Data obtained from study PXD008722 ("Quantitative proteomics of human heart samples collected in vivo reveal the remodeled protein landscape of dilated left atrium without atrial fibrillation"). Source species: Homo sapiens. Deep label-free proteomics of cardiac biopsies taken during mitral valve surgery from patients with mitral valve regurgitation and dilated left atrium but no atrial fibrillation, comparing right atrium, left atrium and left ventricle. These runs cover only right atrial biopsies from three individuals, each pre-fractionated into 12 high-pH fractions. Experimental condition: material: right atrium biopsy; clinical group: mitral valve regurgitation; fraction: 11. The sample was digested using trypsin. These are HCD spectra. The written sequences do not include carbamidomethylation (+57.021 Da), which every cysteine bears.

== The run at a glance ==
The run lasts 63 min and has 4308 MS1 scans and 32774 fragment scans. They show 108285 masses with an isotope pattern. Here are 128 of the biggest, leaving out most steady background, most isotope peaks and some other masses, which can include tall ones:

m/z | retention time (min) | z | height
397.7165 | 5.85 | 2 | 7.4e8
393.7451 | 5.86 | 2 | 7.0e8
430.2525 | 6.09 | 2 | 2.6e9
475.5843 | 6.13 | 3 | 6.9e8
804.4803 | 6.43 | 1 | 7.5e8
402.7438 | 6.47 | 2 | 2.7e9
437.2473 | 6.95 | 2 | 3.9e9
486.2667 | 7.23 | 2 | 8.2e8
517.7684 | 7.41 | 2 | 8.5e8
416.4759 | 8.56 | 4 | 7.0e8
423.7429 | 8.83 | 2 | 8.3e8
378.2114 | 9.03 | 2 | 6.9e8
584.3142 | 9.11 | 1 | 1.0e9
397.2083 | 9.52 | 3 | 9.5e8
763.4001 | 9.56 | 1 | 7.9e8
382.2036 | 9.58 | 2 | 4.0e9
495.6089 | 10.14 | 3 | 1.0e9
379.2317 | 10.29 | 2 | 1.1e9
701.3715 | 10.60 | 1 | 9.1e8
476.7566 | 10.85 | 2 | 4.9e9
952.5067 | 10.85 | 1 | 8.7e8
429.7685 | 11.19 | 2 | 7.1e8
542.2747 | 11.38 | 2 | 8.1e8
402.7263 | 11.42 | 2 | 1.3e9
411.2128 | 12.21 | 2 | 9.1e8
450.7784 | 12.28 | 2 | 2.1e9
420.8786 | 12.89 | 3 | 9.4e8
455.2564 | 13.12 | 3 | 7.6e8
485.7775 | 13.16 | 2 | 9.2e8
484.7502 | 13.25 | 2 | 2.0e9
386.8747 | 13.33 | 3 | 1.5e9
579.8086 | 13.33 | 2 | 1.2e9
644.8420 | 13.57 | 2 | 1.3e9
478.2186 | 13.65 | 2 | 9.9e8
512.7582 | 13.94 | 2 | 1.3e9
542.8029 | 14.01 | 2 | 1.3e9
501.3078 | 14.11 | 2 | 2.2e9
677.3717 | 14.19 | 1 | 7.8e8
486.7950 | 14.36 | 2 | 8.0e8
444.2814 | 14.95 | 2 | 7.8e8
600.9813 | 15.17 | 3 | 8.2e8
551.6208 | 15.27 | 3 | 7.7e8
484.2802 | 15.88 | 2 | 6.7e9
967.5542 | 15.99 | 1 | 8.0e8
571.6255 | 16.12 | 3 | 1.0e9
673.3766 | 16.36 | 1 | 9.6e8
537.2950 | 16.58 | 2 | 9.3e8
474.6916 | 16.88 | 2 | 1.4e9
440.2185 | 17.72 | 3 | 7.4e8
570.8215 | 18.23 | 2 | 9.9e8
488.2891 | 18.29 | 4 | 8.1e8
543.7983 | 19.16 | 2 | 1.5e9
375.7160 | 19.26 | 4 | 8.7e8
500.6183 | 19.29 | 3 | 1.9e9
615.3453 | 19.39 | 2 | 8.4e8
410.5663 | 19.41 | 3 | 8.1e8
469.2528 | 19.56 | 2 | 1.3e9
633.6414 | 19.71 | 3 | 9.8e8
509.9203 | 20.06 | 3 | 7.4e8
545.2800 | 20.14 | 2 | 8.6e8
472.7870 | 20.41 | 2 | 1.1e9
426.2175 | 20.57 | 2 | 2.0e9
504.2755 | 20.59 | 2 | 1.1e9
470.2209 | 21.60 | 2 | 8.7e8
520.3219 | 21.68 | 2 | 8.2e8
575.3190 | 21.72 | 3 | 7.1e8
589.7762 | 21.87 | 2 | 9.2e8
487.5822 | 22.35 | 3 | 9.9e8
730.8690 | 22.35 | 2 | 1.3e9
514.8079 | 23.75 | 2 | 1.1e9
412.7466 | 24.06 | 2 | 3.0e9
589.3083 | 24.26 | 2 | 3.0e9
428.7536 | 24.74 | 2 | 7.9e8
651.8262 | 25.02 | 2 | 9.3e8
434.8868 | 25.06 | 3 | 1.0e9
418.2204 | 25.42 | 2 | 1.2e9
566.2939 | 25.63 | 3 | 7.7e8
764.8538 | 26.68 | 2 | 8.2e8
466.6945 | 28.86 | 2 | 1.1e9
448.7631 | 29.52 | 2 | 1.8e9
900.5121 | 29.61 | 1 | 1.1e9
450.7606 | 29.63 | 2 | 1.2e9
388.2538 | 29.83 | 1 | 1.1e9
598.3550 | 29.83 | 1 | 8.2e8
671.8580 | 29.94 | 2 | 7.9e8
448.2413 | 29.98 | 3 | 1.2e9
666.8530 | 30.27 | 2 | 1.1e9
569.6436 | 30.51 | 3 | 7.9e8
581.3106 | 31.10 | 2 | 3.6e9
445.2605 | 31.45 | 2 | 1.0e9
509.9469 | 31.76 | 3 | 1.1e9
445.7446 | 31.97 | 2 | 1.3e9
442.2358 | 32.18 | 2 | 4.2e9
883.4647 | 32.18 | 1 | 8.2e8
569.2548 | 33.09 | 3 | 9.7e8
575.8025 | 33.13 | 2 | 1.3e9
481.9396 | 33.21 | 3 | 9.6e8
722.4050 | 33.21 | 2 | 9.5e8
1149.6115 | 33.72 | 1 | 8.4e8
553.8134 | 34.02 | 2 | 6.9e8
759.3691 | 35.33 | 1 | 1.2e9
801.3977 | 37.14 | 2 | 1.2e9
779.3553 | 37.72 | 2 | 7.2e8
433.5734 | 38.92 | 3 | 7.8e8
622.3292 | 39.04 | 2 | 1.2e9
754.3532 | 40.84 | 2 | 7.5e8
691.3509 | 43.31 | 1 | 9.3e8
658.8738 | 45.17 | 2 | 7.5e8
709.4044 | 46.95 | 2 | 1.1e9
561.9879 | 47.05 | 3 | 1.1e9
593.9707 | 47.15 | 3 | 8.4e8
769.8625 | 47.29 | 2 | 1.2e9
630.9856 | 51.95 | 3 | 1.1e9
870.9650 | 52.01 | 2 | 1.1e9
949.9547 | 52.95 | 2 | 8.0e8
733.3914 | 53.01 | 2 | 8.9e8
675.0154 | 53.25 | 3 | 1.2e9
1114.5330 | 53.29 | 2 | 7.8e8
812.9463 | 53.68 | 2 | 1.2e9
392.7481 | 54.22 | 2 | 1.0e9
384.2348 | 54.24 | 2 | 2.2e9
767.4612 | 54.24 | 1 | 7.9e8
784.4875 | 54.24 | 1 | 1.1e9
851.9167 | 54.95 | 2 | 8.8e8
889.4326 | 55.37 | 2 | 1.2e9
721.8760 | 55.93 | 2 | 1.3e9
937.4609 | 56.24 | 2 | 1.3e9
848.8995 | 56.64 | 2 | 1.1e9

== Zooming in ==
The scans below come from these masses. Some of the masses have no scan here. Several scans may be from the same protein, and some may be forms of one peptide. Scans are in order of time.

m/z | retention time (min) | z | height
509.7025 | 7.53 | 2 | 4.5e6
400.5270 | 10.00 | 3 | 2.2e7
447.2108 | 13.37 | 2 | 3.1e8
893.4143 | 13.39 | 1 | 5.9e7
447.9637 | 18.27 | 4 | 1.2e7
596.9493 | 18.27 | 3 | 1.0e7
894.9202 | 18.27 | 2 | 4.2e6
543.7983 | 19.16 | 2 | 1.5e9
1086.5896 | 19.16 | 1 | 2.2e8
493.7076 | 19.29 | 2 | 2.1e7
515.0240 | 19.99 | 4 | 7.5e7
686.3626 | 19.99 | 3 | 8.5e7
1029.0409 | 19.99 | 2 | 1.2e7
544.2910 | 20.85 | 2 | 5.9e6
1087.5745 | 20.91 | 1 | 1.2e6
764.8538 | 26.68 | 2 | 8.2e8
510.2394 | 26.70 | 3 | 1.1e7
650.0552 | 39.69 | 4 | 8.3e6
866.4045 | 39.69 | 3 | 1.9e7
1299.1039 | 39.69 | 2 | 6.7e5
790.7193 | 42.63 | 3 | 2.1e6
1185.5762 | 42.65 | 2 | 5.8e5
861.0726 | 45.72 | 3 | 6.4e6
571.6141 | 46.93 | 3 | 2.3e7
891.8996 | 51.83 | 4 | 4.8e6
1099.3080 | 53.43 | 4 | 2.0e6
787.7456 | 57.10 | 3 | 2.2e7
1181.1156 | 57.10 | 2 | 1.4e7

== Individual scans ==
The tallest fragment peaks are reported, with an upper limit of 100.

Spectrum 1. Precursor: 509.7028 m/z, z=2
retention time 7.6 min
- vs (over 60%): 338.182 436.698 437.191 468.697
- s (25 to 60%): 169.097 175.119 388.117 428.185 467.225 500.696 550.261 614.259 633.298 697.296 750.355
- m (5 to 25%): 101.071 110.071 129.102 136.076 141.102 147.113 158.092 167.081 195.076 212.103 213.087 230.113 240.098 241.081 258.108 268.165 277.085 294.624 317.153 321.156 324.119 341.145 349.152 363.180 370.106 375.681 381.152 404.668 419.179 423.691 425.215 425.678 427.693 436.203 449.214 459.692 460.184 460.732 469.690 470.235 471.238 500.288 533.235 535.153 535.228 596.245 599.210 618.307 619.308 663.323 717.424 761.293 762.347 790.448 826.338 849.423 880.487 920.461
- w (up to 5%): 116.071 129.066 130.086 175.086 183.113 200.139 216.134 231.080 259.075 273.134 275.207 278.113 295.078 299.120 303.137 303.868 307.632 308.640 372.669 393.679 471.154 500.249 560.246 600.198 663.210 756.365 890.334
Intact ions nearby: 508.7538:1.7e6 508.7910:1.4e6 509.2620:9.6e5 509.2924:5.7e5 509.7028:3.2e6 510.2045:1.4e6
Proposed peptides:
1) QEM[+15.9949]M[+15.9949]EYR - confident
Annotation: 101.071 [a1]; 136.076 [imm(Y)]; 158.092 [y1-NH3]; 175.119 [y1]; 230.113 [a2]; 240.098 [b2-H2O]; 241.081 [b2-NH3]; 258.108 [b2]; 299.120 [y4-NH3 2+]; 307.632 [y4 2+]; 321.156 [y2-NH3]; 338.182 [y2]; 341.145 [b3-CH4SO]; 349.152 [y5-CH4SO 2+]; 381.152 [y5 2+]; 388.117 [b3-NH3]; 449.214 [y3-H2O]; 467.225 [y3]; 500.696 [parent-H2O 2+]; 535.153 [b4-NH3]; 550.261 [y4-CH4SO]; 596.245 [y4-H2O]; 614.259 [y4]; 663.210 [b5-H2O]; 697.296 [y5-CH4SO]; 761.293 [y5]; 826.338 [y6-CH4SO]; 890.334 [y6]

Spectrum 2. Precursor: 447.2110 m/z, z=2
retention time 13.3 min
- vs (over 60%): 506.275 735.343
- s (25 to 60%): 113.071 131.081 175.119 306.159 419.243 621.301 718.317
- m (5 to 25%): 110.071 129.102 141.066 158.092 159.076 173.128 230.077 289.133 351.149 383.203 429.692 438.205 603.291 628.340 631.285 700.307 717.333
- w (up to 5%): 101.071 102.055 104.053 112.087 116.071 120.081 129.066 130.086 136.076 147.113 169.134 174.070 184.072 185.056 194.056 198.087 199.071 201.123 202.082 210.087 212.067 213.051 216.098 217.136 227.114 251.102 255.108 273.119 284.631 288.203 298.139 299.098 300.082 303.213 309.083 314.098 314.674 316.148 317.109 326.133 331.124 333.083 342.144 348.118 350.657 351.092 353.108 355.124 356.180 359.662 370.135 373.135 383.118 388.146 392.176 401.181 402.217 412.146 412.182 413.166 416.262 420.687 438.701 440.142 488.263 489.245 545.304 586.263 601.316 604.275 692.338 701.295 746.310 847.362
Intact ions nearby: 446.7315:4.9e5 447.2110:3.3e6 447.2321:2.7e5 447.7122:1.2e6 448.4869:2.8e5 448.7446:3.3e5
Proposed peptides:
1) GTNDSLMR - confident
Annotation: 104.053 [imm(M)]; 112.087 [imm(R-NH3)]; 131.081 [a2]; 141.066 [b2-H2O]; 158.092 [y1-NH3]; 159.076 [b2]; 173.128 [SL-CO internal]; 175.119 [y1]; 198.087 [TN-H2O internal]; 201.123 [SL internal]; 202.082 [ND-CO internal]; 216.098 [TN internal]; 230.077 [ND internal]; 255.108 [b3-H2O]; 273.119 [b3]; 289.133 [y2-NH3]; 298.139 [DSL-H2O internal]; 299.098 [NDS-H2O internal]; 306.159 [y2]; 316.148 [DSL internal]; 317.109 [NDS internal]; 331.124 [TND internal]; 359.662 [y6-NH3 2+]; 370.135 [b4-H2O]; 388.146 [b4]; 402.217 [y3-NH3]; 419.243 [y3]; 438.205 [parent-H2O 2+]; 438.701 [parent-NH3 2+]; 488.263 [y4-H2O]; 489.245 [y4-NH3]; 506.275 [y4]; 603.291 [y5-H2O]; 604.275 [y5-NH3]; 621.301 [y5]; 701.295 [b7-H2O]; 717.333 [y6-H2O]; 718.317 [y6-NH3]; 735.343 [y6]

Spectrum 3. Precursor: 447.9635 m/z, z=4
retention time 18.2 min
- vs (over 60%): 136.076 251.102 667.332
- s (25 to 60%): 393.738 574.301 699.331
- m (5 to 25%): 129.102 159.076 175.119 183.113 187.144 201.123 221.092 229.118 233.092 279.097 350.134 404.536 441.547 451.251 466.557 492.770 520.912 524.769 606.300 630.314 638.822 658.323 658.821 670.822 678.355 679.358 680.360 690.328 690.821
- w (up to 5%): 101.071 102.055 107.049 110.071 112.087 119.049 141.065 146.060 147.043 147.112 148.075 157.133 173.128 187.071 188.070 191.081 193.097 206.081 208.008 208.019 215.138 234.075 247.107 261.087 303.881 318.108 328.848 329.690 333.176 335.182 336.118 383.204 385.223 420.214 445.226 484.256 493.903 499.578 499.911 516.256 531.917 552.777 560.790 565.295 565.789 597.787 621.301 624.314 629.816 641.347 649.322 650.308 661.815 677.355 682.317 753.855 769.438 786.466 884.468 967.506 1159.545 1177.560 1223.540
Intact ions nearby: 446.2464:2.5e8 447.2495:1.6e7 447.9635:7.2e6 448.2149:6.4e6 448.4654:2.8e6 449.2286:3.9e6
Proposed peptides:
1) IDYGEYM[+15.9949]DKNNVRR - confident
Annotation: 102.055 [imm(E)]; 112.087 [imm(R-NH3)]; 136.076 [imm(Y)]; 175.119 [y1]; 201.123 [a2]; 229.118 [b2]; 329.690 [y5 2+]; 336.118 [DYG internal]; 350.134 [YGE internal]; 385.223 [y6-NH3 2+]; 393.738 [y6 2+]; 404.536 [y9 3+]; 451.251 [y7 2+]; 466.557 [y11 3+]; 492.770 [y8-CH4SO 2+]; 516.256 [y8-NH3 2+]; 520.912 [y12 3+]; 524.769 [y8 2+]; 574.301 [y9-CH4SO 2+]; 597.787 [y9-NH3 2+]; 606.300 [y9 2+]; 638.822 [y10-CH4SO 2+]; 641.347 [y5-NH3]; 661.815 [y10-H2O 2+]; 667.332 [y11-CH4SO 2+]; 670.822 [y10 2+]; 690.328 [y11-H2O 2+]; 690.821 [y11-NH3 2+]; 699.331 [y11 2+]; 769.438 [y6-NH3]; 786.466 [y6]; 884.468 [y7-NH3]

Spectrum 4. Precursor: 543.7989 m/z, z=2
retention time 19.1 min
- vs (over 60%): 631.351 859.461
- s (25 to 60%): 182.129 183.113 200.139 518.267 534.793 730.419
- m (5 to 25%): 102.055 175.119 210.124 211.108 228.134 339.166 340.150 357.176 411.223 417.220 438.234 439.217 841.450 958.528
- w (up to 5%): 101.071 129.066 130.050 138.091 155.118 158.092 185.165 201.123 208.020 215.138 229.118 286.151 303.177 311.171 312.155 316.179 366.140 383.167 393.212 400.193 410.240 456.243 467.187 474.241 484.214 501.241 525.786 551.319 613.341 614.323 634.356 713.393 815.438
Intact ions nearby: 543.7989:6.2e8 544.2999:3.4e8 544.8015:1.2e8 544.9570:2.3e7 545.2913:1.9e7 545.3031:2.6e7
Proposed peptides:
1) QVEVLTNQR - confident
Annotation: 101.071 [a1]; 102.055 [imm(E)]; 158.092 [y1-NH3]; 175.119 [y1]; 200.139 [a2]; 201.123 [VE-CO internal]; 210.124 [b2-H2O]; 211.108 [b2-NH3]; 215.138 [LT internal]; 228.134 [b2]; 229.118 [VE internal]; 286.151 [y2-NH3]; 303.177 [y2]; 316.179 [y5 2+]; 339.166 [b3-H2O]; 340.150 [b3-NH3]; 357.176 [b3]; 400.193 [y3-NH3]; 417.220 [y3]; 438.234 [b4-H2O]; 439.217 [b4-NH3]; 456.243 [b4]; 501.241 [y4-NH3]; 518.267 [y4]; 534.793 [parent-H2O 2+]; 551.319 [b5-H2O]; 613.341 [y5-H2O]; 614.323 [y5-NH3]; 631.351 [y5]; 713.393 [y6-NH3]; 730.419 [y6]; 841.450 [y7-H2O]; 859.461 [y7]; 958.528 [y8]

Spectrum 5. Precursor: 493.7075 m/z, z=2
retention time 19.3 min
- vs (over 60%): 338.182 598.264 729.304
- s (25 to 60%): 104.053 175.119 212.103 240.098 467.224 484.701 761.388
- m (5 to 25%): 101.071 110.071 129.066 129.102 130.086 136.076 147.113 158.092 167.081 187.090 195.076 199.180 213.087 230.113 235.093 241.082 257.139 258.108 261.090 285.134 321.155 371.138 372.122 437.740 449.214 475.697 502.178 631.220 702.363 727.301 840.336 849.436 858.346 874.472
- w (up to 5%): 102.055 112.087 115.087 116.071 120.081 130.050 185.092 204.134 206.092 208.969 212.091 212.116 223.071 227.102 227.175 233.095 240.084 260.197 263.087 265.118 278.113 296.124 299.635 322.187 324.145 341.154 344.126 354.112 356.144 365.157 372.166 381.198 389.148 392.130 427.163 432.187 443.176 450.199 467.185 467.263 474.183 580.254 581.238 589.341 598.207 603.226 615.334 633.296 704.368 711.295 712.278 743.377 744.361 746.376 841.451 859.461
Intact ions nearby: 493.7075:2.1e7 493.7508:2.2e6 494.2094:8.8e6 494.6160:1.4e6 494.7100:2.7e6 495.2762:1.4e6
Relative to scan 1, the neutral mass is about 31.99 Da lighter. The peaks in common include scan 1's b2, y1, y2 and y3. Shifted by that mass, divided by the ion's charge: scan 1's y5 to 729.304, y5 2+ to 365.157, y6 to 858.346.
Proposed peptides:
1) QEMMEYR - confident
Annotation: 101.071 [a1]; 102.055 [imm(E)]; 104.053 [imm(M)]; 112.087 [imm(R-NH3)]; 136.076 [imm(Y)]; 158.092 [y1-NH3]; 175.119 [y1]; 230.113 [a2]; 233.095 [EM-CO internal]; 235.093 [MM-CO internal]; 240.098 [b2-H2O]; 241.082 [b2-NH3]; 258.108 [b2]; 261.090 [EM internal]; 263.087 [MM internal]; 299.635 [y4 2+]; 321.155 [y2-NH3]; 338.182 [y2]; 365.157 [y5 2+]; 371.138 [b3-H2O]; 372.122 [b3-NH3]; 389.148 [b3]; 392.130 [EMM internal]; 449.214 [y3-H2O]; 450.199 [y3-NH3]; 467.224 [y3]; 484.701 [parent-H2O 2+]; 502.178 [b4-H2O]; 580.254 [y4-H2O]; 581.238 [y4-NH3]; 598.264 [y4]; 631.220 [b5-H2O]; 711.295 [y5-H2O]; 712.278 [y5-NH3]; 729.304 [y5]; 840.336 [y6-H2O]; 858.346 [y6]
Looks chimeric with: HFSPEELK, charge 2, m/z 493.75; its peaks: 147.113 [y1]; 260.197 [y2]; 285.134 [b2]; 372.166 [b3]; 615.334 [y5]; 702.363 [y6]; 727.301 [b6]; 849.436 [y7]

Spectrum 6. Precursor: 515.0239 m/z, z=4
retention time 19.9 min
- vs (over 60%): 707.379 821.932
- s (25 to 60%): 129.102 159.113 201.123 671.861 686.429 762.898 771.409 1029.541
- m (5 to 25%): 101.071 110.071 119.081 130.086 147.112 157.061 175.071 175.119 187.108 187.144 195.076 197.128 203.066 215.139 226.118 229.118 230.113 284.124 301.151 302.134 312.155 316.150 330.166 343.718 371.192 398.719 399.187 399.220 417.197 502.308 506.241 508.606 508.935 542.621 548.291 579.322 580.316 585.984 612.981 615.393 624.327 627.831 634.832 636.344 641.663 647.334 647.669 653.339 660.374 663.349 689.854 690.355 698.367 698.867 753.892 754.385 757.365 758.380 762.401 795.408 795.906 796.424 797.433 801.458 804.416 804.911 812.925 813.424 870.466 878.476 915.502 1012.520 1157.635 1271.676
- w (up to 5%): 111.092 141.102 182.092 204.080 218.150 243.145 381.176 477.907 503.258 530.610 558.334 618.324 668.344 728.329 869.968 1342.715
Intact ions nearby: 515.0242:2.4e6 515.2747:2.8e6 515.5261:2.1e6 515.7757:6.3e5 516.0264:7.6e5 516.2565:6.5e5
Proposed peptides:
1) VSDLTQAANKNNDALRQAK - confident
Annotation: 101.071 [imm(Q)]; 129.102 [y1-H2O]; 130.086 [y1-NH3]; 147.112 [y1]; 159.113 [a2]; 175.071 [SD-CO internal]; 187.108 [b2]; 187.144 [LT-CO internal]; 197.128 [LT-H2O internal]; 201.123 [y2-NH3]; 203.066 [SD internal]; 215.139 [LT internal]; 218.150 [y2]; 229.118 [DL internal]; 230.113 [TQ internal]; 243.145 [y4-NH3 2+]; 284.124 [b3-H2O]; 301.151 [TQA internal]; 302.134 [b3]; 312.155 [DLT-H2O internal]; 316.150 [SDL internal]; 330.166 [DLT internal]; 343.718 [y6 2+]; 417.197 [SDLT internal]; 502.308 [y4]; 548.291 [y15 3+]; 579.322 [y10 2+]; 585.984 [y16 3+]; 615.393 [y5]; 624.327 [y17 3+]; 627.831 [y11-NH3 2+]; 636.344 [y11 2+]; 653.339 [y18 3+]; 663.349 [y12-NH3 2+]; 671.861 [y12 2+]; 686.429 [y6]; 698.867 [y13-NH3 2+]; 707.379 [y13 2+]; 762.401 [y14-H2O 2+]; 762.898 [y14-NH3 2+]; 771.409 [y14 2+]; 801.458 [y7]; 812.925 [y15-H2O 2+]; 813.424 [y15-NH3 2+]; 821.932 [y15 2+]; 869.968 [y16-NH3 2+]; 870.466 [y16-NH3 2+ isotope]; 878.476 [y16 2+]; 915.502 [y8]; 1012.520 [y9-NH3]; 1029.541 [y9]; 1157.635 [y10]; 1271.676 [y11]; 1342.715 [y12]

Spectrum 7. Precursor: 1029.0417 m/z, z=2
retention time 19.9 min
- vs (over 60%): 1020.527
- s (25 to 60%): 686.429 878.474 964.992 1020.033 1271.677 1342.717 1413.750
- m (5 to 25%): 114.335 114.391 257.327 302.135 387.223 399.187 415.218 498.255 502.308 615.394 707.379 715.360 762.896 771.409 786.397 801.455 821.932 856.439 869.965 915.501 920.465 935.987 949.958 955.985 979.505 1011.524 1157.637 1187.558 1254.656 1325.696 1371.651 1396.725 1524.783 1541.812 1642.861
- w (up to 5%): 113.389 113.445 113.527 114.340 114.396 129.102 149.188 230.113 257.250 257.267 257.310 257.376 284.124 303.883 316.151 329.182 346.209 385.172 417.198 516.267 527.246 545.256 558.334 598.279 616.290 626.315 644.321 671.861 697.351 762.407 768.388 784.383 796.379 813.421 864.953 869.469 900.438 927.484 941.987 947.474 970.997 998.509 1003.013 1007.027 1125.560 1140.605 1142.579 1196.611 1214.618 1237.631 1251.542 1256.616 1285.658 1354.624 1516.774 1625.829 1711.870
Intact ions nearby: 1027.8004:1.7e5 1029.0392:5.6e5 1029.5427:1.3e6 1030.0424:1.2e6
The same neutral mass as scan 6, in a different charge state and at about the same time. Recurring here: that scan's y10, y11, y12, y12 2+, y13 2+, y14 2+, y15 2+ and y16 2+.
Proposed peptides:
1) VSDLTQAANKNNDALRQAK - confident
Annotation: 129.102 [y1-H2O]; 230.113 [TQ internal]; 284.124 [b3-H2O]; 302.135 [b3]; 316.151 [SDL internal]; 329.182 [y3-NH3]; 346.209 [y3]; 387.223 [a4]; 415.218 [b4]; 417.198 [SDLT internal]; 498.255 [b5-H2O]; 502.308 [y4]; 516.267 [b5]; 615.394 [y5]; 626.315 [b6-H2O]; 644.321 [b6]; 671.861 [y12 2+]; 686.429 [y6]; 697.351 [b7-H2O]; 707.379 [y13 2+]; 715.360 [b7]; 762.407 [y14-H2O 2+]; 762.896 [y14-NH3 2+]; 768.388 [b8-H2O]; 771.409 [y14 2+]; 786.397 [b8]; 801.455 [y7]; 813.421 [y15-NH3 2+]; 821.932 [y15 2+]; 856.439 [b16 2+]; 869.469 [y16-H2O 2+]; 869.965 [y16-NH3 2+]; 878.474 [y16 2+]; 900.438 [b9]; 915.501 [y8]; 920.465 [b17 2+]; 935.987 [y17 2+]; 947.474 [b18-NH3 2+]; 955.985 [b18 2+]; 970.997 [y18-NH3 2+]; 979.505 [y18 2+]; 1020.033 [parent-H2O 2+]; 1020.527 [parent-NH3 2+]; 1125.560 [b11-NH3]; 1140.605 [y10-NH3]; 1142.579 [b11]; 1157.637 [y10]; 1254.656 [y11-NH3]; 1256.616 [b12]; 1271.677 [y11]; 1325.696 [y12-NH3]; 1342.717 [y12]; 1354.624 [b13-NH3]; 1371.651 [b13]; 1396.725 [y13-NH3]; 1413.750 [y13]; 1524.783 [y14-NH3]; 1541.812 [y14]; 1625.829 [y15-NH3]; 1642.861 [y15]; 1711.870 [b16]

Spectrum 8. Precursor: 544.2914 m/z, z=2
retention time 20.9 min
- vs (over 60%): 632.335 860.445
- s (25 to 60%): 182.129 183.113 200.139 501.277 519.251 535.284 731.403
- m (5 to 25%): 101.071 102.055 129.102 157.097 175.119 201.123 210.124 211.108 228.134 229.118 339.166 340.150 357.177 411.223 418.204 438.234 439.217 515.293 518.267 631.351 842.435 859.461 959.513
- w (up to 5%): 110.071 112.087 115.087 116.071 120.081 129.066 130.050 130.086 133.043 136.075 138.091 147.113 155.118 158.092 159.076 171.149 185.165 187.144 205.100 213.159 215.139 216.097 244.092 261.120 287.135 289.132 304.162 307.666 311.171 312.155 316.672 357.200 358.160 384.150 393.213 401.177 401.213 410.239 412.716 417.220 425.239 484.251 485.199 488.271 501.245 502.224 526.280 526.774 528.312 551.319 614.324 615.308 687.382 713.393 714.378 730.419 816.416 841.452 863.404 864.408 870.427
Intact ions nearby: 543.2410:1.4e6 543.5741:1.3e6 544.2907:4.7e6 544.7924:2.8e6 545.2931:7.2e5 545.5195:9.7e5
Compared with scan 4, this peptide measures about 0.98 Da heavier. The peaks in common include that scan's b2, b3 and y1. Moved by the same mass, divided by the ion's charge: scan 4's y2 to 304.162, y3 to 418.204, y4 to 519.251, y5 to 632.335, y5 2+ to 316.672.
Proposed peptides:
1) QVEVLTNQ[+0.9840]R - confident
Annotation: 101.071 [a1]; 102.055 [imm(E)]; 112.087 [imm(R-NH3)]; 158.092 [y1-NH3]; 175.119 [y1]; 185.165 [VL-CO internal]; 187.144 [LT-CO internal]; 200.139 [a2]; 201.123 [VE-CO internal]; 210.124 [b2-H2O]; 211.108 [b2-NH3]; 213.159 [VL internal]; 215.139 [LT internal]; 216.097 [TN internal]; 228.134 [b2]; 229.118 [VE internal]; 244.092 [NQ[+0.9840] internal]; 287.135 [y2-NH3]; 304.162 [y2]; 307.666 [y5-H2O 2+]; 316.672 [y5 2+]; 339.166 [b3-H2O]; 340.150 [b3-NH3]; 357.177 [b3]; 357.200 [y6-H2O 2+]; 401.177 [y3-NH3]; 418.204 [y3]; 438.234 [b4-H2O]; 439.217 [b4-NH3]; 501.245 [y4-H2O]; 502.224 [y4-NH3]; 519.251 [y4]; 535.284 [parent-H2O 2+]; 551.319 [b5-H2O]; 614.324 [y5-H2O]; 615.308 [y5-NH3]; 632.335 [y5]; 713.393 [y6-H2O]; 714.378 [y6-NH3]; 731.403 [y6]; 842.435 [y7-H2O]; 860.445 [y7]; 959.513 [y8]

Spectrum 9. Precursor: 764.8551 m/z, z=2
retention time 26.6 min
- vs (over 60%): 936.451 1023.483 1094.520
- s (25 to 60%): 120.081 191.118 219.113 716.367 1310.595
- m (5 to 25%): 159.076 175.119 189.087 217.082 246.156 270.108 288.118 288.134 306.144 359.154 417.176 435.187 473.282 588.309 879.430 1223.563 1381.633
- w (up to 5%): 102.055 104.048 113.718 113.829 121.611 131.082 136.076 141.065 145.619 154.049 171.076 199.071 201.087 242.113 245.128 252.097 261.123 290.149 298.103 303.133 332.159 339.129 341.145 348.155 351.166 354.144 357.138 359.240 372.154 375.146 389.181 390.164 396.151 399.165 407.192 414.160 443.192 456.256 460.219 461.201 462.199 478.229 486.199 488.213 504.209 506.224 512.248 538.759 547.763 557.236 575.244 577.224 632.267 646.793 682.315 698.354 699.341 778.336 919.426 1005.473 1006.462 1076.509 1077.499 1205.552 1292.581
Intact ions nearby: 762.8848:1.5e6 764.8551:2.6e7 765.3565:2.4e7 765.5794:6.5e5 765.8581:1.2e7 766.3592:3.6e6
Proposed peptides:
1) FASEASGYQDNIAR - confident
Annotation: 102.055 [imm(E)]; 120.081 [imm(F)]; 131.082 [AS-CO internal]; 136.076 [imm(Y)]; 141.065 [AS-H2O internal]; 159.076 [AS internal]; 175.119 [y1]; 189.087 [SE-CO internal]; 191.118 [a2]; 199.071 [SE-H2O internal]; 201.087 [EA internal]; 217.082 [SE internal]; 219.113 [b2]; 246.156 [y2]; 270.108 [ASE-H2O internal]; 288.118 [ASE internal]; 288.134 [b3-H2O]; 306.144 [b3]; 359.154 [ASEA internal]; 359.240 [y3]; 407.192 [a4]; 417.176 [b4-H2O]; 435.187 [b4]; 456.256 [y4-NH3]; 460.219 [y8-NH3 2+]; 473.282 [y4]; 478.229 [a5]; 488.213 [b5-H2O]; 506.224 [b5]; 512.248 [y9 2+]; 538.759 [y10-H2O 2+]; 547.763 [y10 2+]; 575.244 [b6-H2O]; 588.309 [y5]; 632.267 [b7-H2O]; 646.793 [y12-H2O 2+]; 682.315 [y13-H2O 2+]; 698.354 [y6-H2O]; 699.341 [y6-NH3]; 716.367 [y6]; 879.430 [y7]; 919.426 [y8-NH3]; 936.451 [y8]; 1005.473 [y9-H2O]; 1006.462 [y9-NH3]; 1023.483 [y9]; 1076.509 [y10-H2O]; 1077.499 [y10-NH3]; 1094.520 [y10]; 1205.552 [y11-H2O]; 1223.563 [y11]; 1292.581 [y12-H2O]; 1310.595 [y12]; 1381.633 [y13]

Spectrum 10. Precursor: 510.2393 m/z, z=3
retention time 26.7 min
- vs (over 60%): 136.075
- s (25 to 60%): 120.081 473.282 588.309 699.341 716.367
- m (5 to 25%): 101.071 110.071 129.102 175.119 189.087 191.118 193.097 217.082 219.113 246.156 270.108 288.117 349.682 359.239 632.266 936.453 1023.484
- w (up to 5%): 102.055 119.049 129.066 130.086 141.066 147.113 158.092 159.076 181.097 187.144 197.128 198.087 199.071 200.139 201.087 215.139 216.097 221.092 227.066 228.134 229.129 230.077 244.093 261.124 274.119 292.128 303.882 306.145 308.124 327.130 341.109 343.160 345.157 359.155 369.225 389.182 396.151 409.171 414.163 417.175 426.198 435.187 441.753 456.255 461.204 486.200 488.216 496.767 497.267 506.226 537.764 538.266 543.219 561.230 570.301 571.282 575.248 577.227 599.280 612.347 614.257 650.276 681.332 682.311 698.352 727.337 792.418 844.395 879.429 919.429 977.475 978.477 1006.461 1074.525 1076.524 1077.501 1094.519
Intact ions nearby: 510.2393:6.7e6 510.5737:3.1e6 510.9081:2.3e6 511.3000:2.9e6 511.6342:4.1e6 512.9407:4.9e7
Same neutral mass as scan 9, in a different charge state and at about the same time. Recurring here: that scan's y3, y4, y5, y6, y7, y8, y9 and y10.
Proposed peptides:
1) FASEASGYQDNIAR - confident
Annotation: 101.071 [imm(Q)]; 102.055 [imm(E)]; 120.081 [imm(F)]; 136.075 [imm(Y)]; 141.066 [AS-H2O internal]; 158.092 [y1-NH3]; 159.076 [AS internal]; 175.119 [y1]; 189.087 [SE-CO internal]; 191.118 [a2]; 193.097 [GY-CO internal]; 198.087 [ASG-H2O internal]; 199.071 [SE-H2O internal]; 200.139 [NI-CO internal]; 201.087 [EA internal]; 216.097 [ASG internal]; 217.082 [SE internal]; 219.113 [b2]; 221.092 [GY internal]; 228.134 [NI internal]; 229.129 [y2-NH3]; 230.077 [DN internal]; 244.093 [QD internal]; 246.156 [y2]; 270.108 [ASE-H2O internal]; 288.117 [ASE internal]; 292.128 [YQ internal]; 306.145 [b3]; 308.124 [SGY internal]; 343.160 [DNI internal]; 349.682 [y6-H2O 2+]; 359.155 [ASEA internal]; 359.239 [y3]; 417.175 [b4-H2O]; 435.187 [b4]; 456.255 [y4-NH3]; 473.282 [y4]; 488.216 [b5-H2O]; 506.226 [b5]; 570.301 [y5-H2O]; 571.282 [y5-NH3]; 575.248 [b6-H2O]; 588.309 [y5]; 632.266 [b7-H2O]; 650.276 [b7]; 682.311 [y13-H2O 2+]; 698.352 [y6-H2O]; 699.341 [y6-NH3]; 716.367 [y6]; 879.429 [y7]; 919.429 [y8-NH3]; 936.453 [y8]; 1006.461 [y9-NH3]; 1023.484 [y9]; 1077.501 [y10-NH3]; 1094.519 [y10]

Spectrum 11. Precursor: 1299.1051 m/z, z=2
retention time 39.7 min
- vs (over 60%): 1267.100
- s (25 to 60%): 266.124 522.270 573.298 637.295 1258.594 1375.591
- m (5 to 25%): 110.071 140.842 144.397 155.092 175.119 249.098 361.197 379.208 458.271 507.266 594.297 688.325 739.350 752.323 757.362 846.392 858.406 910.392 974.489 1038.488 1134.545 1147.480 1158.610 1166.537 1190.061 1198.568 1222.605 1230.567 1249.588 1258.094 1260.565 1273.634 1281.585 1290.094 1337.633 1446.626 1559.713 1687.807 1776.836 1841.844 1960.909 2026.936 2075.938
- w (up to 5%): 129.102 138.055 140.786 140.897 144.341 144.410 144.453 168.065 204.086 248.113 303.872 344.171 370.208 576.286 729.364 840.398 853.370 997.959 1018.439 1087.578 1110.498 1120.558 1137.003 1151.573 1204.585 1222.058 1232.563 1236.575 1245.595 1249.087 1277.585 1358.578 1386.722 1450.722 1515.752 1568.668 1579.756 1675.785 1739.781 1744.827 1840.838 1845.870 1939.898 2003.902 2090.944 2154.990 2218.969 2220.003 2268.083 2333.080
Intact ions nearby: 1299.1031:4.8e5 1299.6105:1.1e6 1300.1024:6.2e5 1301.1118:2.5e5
Proposed peptides:
1) HQIQSYTCEIDALKGTN[+0.9840]DSLM[+15.9949]R - confident
Annotation: 110.071 [imm(H)]; 175.119 [y1]; 248.113 [b2-H2O]; 249.098 [b2-NH3]; 266.124 [b2]; 361.197 [b3-H2O]; 370.208 [QIQ internal]; 379.208 [b3]; 458.271 [y4-CH4SO]; 507.266 [b4]; 522.270 [y4]; 573.298 [y5-CH4SO]; 576.286 [b5-H2O]; 594.297 [b5]; 637.295 [y5]; 688.325 [y6-CH4SO]; 729.364 [a6]; 739.350 [b6-H2O]; 752.323 [y6]; 757.362 [b6]; 840.398 [b7-H2O]; 846.392 [y8-CH4SO]; 853.370 [y7]; 858.406 [b7]; 910.392 [y8]; 974.489 [y9-CH4SO]; 1018.439 [b8]; 1038.488 [y9]; 1087.578 [y10-CH4SO]; 1134.545 [y10-NH3]; 1147.480 [b9]; 1151.573 [y10]; 1158.610 [y11-CH4SO]; 1166.537 [y20 2+]; 1198.568 [y21-CH4SO 2+]; 1204.585 [y11-H2O]; 1222.058 [y21-NH3 2+]; 1222.605 [y11]; 1230.567 [y21 2+]; 1232.563 [a10]; 1260.565 [b10]; 1267.100 [parent-CH4SO 2+]; 1273.634 [y12-CH4SO]; 1290.094 [parent-H2O 2+]; 1337.633 [y12]; 1375.591 [b11]; 1386.722 [y13-CH4SO]; 1446.626 [b12]; 1450.722 [y13]; 1515.752 [y14-CH4SO]; 1559.713 [b13]; 1579.756 [y14]; 1675.785 [y15-CH4SO]; 1687.807 [b14]; 1739.781 [y15]; 1744.827 [b15]; 1776.836 [y16-CH4SO]; 1840.838 [y16]; 1841.844 [y16 isotope]; 1845.870 [b16]; 1939.898 [y17-CH4SO]; 1960.909 [b17]; 2003.902 [y17]; 2026.936 [y18-CH4SO]; 2075.938 [b18]; 2090.944 [y18]; 2154.990 [y19-CH4SO]; 2268.083 [y20-CH4SO]

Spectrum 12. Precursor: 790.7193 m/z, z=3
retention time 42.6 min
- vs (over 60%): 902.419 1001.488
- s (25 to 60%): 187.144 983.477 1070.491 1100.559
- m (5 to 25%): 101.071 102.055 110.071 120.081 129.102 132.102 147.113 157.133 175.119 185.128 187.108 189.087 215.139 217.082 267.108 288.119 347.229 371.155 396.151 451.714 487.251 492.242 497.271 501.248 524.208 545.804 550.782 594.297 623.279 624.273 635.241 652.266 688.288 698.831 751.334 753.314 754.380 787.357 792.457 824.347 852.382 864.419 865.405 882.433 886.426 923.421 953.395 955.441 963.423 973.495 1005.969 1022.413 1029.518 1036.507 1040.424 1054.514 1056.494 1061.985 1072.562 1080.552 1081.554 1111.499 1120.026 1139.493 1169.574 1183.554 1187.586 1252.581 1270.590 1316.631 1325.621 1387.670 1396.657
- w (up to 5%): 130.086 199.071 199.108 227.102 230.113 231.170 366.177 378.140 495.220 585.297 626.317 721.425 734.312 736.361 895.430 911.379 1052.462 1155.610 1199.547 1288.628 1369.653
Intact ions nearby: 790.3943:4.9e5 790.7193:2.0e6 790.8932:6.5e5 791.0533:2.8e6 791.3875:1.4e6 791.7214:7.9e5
Proposed peptides:
1) TIETRDGEVVSEATQQQ[+0.9840]HEVL - fairly confident
2) TIETRDGEVVSEATQQ[+0.9840]QHEVL - doubtful
Annotation (best match): 101.071 [imm(Q)]; 102.055 [imm(E)]; 110.071 [imm(H)]; 132.102 [y1]; 187.108 [VS internal]; 187.144 [a2]; 189.087 [SE-CO internal]; 199.071 [SE-H2O internal]; 215.139 [b2]; 217.082 [SE internal]; 230.113 [TQ internal]; 231.170 [y2]; 267.108 [Q[+0.9840]H internal]; 288.119 [SEA internal]; 366.177 [HEV internal]; 378.140 [Q[+0.9840]HE-H2O internal]; 396.151 [Q[+0.9840]HE internal]; 451.714 [b8 2+]; 492.242 [y8 2+]; 495.220 [Q[+0.9840]HEV internal]; 497.271 [y4]; 501.248 [b9 2+]; 524.208 [QQ[+0.9840]HE internal]; 550.782 [b10 2+]; 585.297 [b11-H2O 2+]; 594.297 [b11 2+]; 626.317 [y5]; 736.361 [y6-H2O]; 864.419 [y7-H2O]; 865.405 [y7-NH3]; 882.433 [y7]; 902.419 [b8]; 973.495 [a9]; 983.477 [y8]; 1001.488 [b9]; 1005.969 [b18 2+]; 1036.507 [y9-H2O]; 1054.514 [y9]; 1061.985 [b19-NH3 2+]; 1070.491 [b19 2+]; 1072.562 [a10]; 1100.559 [b10]; 1120.026 [b20 2+]; 1169.574 [b11-H2O]; 1183.554 [y10]; 1187.586 [b11]; 1252.581 [y11-H2O]; 1270.590 [y11]; 1288.628 [a12]; 1316.631 [b12]; 1369.653 [y12]; 1387.670 [b13]

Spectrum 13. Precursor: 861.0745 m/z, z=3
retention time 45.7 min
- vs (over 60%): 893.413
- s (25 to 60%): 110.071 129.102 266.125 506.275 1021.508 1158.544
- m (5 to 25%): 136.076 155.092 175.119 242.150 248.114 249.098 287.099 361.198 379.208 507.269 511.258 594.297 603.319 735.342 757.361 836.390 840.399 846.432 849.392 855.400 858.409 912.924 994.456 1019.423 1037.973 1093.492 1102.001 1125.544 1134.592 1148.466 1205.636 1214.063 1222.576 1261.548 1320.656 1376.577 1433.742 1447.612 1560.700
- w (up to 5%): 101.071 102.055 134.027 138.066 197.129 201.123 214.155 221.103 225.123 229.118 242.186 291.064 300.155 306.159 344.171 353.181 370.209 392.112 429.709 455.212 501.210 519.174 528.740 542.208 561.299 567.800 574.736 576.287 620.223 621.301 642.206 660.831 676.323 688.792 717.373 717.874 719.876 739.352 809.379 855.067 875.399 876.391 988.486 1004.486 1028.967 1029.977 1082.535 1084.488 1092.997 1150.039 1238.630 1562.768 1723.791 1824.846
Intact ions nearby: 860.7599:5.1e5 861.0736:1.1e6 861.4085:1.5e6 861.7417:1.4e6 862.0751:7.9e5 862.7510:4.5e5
Proposed peptides: not identified

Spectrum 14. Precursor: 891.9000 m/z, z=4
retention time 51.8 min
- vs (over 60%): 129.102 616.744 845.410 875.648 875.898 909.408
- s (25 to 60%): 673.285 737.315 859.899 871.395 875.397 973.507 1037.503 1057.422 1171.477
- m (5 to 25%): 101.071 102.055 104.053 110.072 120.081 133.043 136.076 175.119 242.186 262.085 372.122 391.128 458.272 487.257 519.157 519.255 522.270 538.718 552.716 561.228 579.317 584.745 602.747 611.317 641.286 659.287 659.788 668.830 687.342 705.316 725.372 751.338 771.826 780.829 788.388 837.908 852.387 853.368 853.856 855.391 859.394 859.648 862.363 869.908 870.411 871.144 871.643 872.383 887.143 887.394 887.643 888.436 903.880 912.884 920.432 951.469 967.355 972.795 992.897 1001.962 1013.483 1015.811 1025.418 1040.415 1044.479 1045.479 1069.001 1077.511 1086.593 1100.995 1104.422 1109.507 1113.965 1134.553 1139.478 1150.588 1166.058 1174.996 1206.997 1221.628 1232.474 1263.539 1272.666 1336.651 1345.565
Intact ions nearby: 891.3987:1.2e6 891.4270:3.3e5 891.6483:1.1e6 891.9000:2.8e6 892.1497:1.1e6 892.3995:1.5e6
Proposed peptides:
1) Q[+0.9840]EMMEYRHQIQSYTCEIDALKGTNDSLM[+15.9949]R - leaning
2) QEMMEYRHQ[+0.9840]IQSYTCEIDALKGTNDSLM[+15.9949]R - doubtful
3) QEMMEYRHQIQSYTCEIDALKGTNDSLM[+15.9949]R isolated at M+1 - doubtful
Annotation (best match): 101.071 [imm(Q)]; 102.055 [a1]; 104.053 [imm(M)]; 110.072 [imm(H)]; 133.043 [imm(C(cam))]; 136.076 [imm(Y)]; 175.119 [y1]; 372.122 [b3-H2O]; 391.128 [TCE internal]; 458.272 [y4-CH4SO]; 487.257 [y9-CH4SO 2+]; 519.255 [y9 2+]; 522.270 [y4]; 579.317 [y11-CH4SO 2+]; 611.317 [y11 2+]; 668.830 [y12 2+]; 687.342 [y6-CH4SO]; 725.372 [y13 2+]; 751.338 [y6]; 788.388 [y7-CH4SO]; 837.908 [y15-CH4SO 2+]; 845.410 [y8-CH4SO]; 852.387 [y7]; 869.908 [y15 2+]; 870.411 [y15 2+ isotope]; 875.898 [parent-CH4SO 4+]; 887.394 [parent-H2O 4+]; 887.643 [parent-NH3 4+]; 888.436 [y16-CH4SO 2+]; 909.408 [y8]; 920.432 [y16 2+]; 973.507 [y9-CH4SO]; 1001.962 [y17 2+]; 1013.483 [y18-CH4SO 2+]; 1037.503 [y9]; 1045.479 [y18 2+]; 1077.511 [y19-CH4SO 2+]; 1086.593 [y10-CH4SO]; 1100.995 [y19-NH3 2+]; 1109.507 [y19 2+]; 1150.588 [y10]; 1166.058 [y20 2+]; 1221.628 [y11]; 1336.651 [y12]

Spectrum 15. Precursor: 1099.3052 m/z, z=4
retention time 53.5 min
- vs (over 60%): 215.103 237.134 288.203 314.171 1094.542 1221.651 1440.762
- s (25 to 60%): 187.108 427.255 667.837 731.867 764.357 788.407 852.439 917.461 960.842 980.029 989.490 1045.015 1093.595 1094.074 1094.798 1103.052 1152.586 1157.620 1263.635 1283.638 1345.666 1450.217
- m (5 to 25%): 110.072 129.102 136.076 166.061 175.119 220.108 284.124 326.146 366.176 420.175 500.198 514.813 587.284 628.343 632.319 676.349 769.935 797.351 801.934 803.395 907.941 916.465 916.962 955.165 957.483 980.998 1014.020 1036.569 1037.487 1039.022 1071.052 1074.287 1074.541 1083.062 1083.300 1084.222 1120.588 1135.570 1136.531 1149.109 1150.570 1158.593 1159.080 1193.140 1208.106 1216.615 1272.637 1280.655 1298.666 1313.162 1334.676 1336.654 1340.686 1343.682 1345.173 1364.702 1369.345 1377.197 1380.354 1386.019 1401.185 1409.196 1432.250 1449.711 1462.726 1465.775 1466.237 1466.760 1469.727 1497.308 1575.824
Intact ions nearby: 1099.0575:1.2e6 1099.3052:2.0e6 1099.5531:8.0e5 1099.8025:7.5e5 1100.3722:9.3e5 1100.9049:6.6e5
Proposed peptides:
1) VHEEEIRELQAQLQEQQVQVEMDM[+15.9949]SKPDLTAALRDIR isolated at M+2 - fairly confident
2) VHEEEIRELQAQLQEQQVQVEM[+15.9949]DMSKPDLTAALRDIR isolated at M+2 - doubtful
Annotation (best match): 110.072 [imm(H)]; 175.119 [y1]; 237.134 [b2]; 288.203 [y2]; 366.176 [b3]; 514.813 [y9 2+]; 632.319 [b10 2+]; 667.837 [b11 2+]; 731.867 [b12 2+]; 769.935 [y14-CH4SO 2+]; 788.407 [b13 2+]; 801.934 [y14 2+]; 852.439 [b14 2+]; 916.962 [b15 2+]; 917.461 [b15 2+ isotope]; 989.490 [y17 2+]; 1039.022 [y18 2+]; 1045.015 [b17 2+]; 1071.052 [y19-CH4SO 2+]; 1094.542 [b18 2+]; 1103.052 [y19 2+]; 1120.588 [y20-CH4SO 2+]; 1135.570 [b9]; 1152.586 [y20 2+]; 1208.106 [b20 2+]; 1216.615 [y21 2+]; 1263.635 [b10]; 1272.637 [b21 2+]; 1280.655 [y22 2+]; 1313.162 [y23-CH4SO 2+]; 1334.676 [b11]; 1336.654 [y23-NH3 2+]; 1345.173 [y23 2+]; 1345.666 [y23 2+ isotope]; 1377.197 [y24-CH4SO 2+]; 1386.019 [y35 3+]; 1409.196 [y24 2+]; 1462.726 [b12]; 1575.824 [b13]

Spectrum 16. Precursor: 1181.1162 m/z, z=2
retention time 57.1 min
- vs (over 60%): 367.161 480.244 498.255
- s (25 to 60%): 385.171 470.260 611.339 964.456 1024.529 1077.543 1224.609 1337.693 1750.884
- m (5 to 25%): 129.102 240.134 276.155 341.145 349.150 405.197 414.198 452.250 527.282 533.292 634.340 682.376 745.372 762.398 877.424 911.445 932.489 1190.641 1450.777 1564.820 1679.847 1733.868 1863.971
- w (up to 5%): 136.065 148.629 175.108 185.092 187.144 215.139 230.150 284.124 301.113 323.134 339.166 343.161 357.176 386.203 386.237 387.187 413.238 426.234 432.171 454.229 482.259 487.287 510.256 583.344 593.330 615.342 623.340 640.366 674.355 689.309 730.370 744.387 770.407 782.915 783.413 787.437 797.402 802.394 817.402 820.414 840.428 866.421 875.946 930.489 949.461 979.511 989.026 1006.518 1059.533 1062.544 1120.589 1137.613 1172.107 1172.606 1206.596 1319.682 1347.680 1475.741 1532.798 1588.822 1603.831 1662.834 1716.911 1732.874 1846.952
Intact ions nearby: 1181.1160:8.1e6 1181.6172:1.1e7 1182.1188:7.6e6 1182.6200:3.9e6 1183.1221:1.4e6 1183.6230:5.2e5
Proposed peptides:
1) [-17.0265]-QATTIIADNIIFLSDQTKEKE - confident
Annotation: 187.144 [TI-CO internal]; 215.139 [TI internal]; 230.150 [TK internal]; 276.155 [y2]; 284.124 [b3]; 301.113 [ADN internal]; 343.161 [DNI internal]; 357.176 [a4]; 367.161 [b4-H2O]; 385.171 [b4]; 386.237 [KEK internal]; 387.187 [y3-H2O]; 405.197 [y3]; 413.238 [IIAD internal]; 414.198 [IADN internal]; 432.171 [SDQT internal]; 470.260 [a5]; 480.244 [b5-H2O]; 487.287 [TKEK internal]; 498.255 [b5]; 533.292 [y4]; 583.344 [a6]; 593.330 [b6-H2O]; 611.339 [b6]; 634.340 [y5]; 682.376 [b7]; 744.387 [y6-H2O]; 745.372 [y6-NH3]; 762.398 [y6]; 782.915 [y13 2+]; 783.413 [y13 2+ isotope]; 797.402 [b8]; 840.428 [y14 2+]; 875.946 [y15 2+]; 877.424 [y7]; 911.445 [b9]; 932.489 [y16 2+]; 964.456 [y8]; 989.026 [y17 2+]; 1006.518 [b10-H2O]; 1024.529 [b10]; 1059.533 [y9-H2O]; 1077.543 [y9]; 1120.589 [b11-NH3]; 1137.613 [b11]; 1172.107 [parent-H2O 2+]; 1172.606 [parent-NH3 2+]; 1206.596 [y10-H2O]; 1224.609 [y10]; 1319.682 [y11-H2O]; 1337.693 [y11]; 1450.777 [y12]; 1564.820 [y13]; 1662.834 [y14-NH3]; 1679.847 [y14]; 1732.874 [y15-H2O]; 1733.868 [y15-NH3]; 1750.884 [y15]; 1846.952 [y16-NH3]; 1863.971 [y16]

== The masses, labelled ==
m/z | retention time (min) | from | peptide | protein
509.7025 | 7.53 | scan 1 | QEM[+15.9949]M[+15.9949]EYR | DES
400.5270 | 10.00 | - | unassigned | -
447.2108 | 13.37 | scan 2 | GTNDSLMR | DES
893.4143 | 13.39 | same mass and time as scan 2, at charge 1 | GTNDSLMR | DES
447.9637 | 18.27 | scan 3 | IDYGEYM[+15.9949]DKNNVRR | SSBP1
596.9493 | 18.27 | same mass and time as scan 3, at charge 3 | IDYGEYM[+15.9949]DKNNVRR | SSBP1
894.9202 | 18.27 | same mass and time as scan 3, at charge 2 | IDYGEYM[+15.9949]DKNNVRR | SSBP1
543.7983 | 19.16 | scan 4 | QVEVLTNQR | DES
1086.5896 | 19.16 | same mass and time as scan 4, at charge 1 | QVEVLTNQR | DES
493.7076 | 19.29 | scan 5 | QEMMEYR | DES
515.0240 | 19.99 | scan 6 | VSDLTQAANKNNDALRQAK | DES
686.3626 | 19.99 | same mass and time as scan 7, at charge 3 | VSDLTQAANKNNDALRQAK | DES
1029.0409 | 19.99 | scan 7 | VSDLTQAANKNNDALRQAK | DES
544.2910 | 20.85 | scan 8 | QVEVLTNQ[+0.9840]R | DES
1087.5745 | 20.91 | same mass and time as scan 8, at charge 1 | QVEVLTNQ[+0.9840]R | DES
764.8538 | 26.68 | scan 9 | FASEASGYQDNIAR | DES
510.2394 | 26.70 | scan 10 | FASEASGYQDNIAR | DES
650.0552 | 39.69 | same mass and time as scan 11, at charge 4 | HQIQSYTCEIDALKGTN[+0.9840]DSLM[+15.9949]R | DES
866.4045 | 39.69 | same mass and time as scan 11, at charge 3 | HQIQSYTCEIDALKGTN[+0.9840]DSLM[+15.9949]R | DES
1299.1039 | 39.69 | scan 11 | HQIQSYTCEIDALKGTN[+0.9840]DSLM[+15.9949]R | DES
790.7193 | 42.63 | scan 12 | TIETRDGEVVSEATQQQ[+0.9840]HEVL (site uncertain) | DES
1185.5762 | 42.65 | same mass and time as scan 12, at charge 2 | TIETRDGEVVSEATQQQ[+0.9840]HEVL (site uncertain) | DES
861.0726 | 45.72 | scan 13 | unassigned | -
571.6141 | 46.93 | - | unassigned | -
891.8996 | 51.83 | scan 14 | Q[+0.9840]EMMEYRHQIQSYTCEIDALKGTNDSLM[+15.9949]R (uncertain) | DES
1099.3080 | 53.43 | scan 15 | VHEEEIRELQAQLQEQQVQVEMDM[+15.9949]SKPDLTAALRDIR isolated at M+2 (site uncertain) | DES
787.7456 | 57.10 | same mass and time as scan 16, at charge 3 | [-17.0265]-QATTIIADNIIFLSDQTKEKE | SSBP1
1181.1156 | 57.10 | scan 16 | [-17.0265]-QATTIIADNIIFLSDQTKEKE | SSBP1

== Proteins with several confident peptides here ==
- Scans 1, 2, 4, 5, 6, 7, 8, 9, 10, 11, 12, 14 and 15: 9 peptides of Desmin (DES, P17661). These scans cover residues 165-173, 242-278, 300-347, 356-369 and 450-470 of its 470 residues.
- Scans 3 and 16: 2 peptides of Single-stranded DNA-binding protein, mitochondrial (SSBP1, Q04837). These scans cover residues 114-148 of its 148 residues.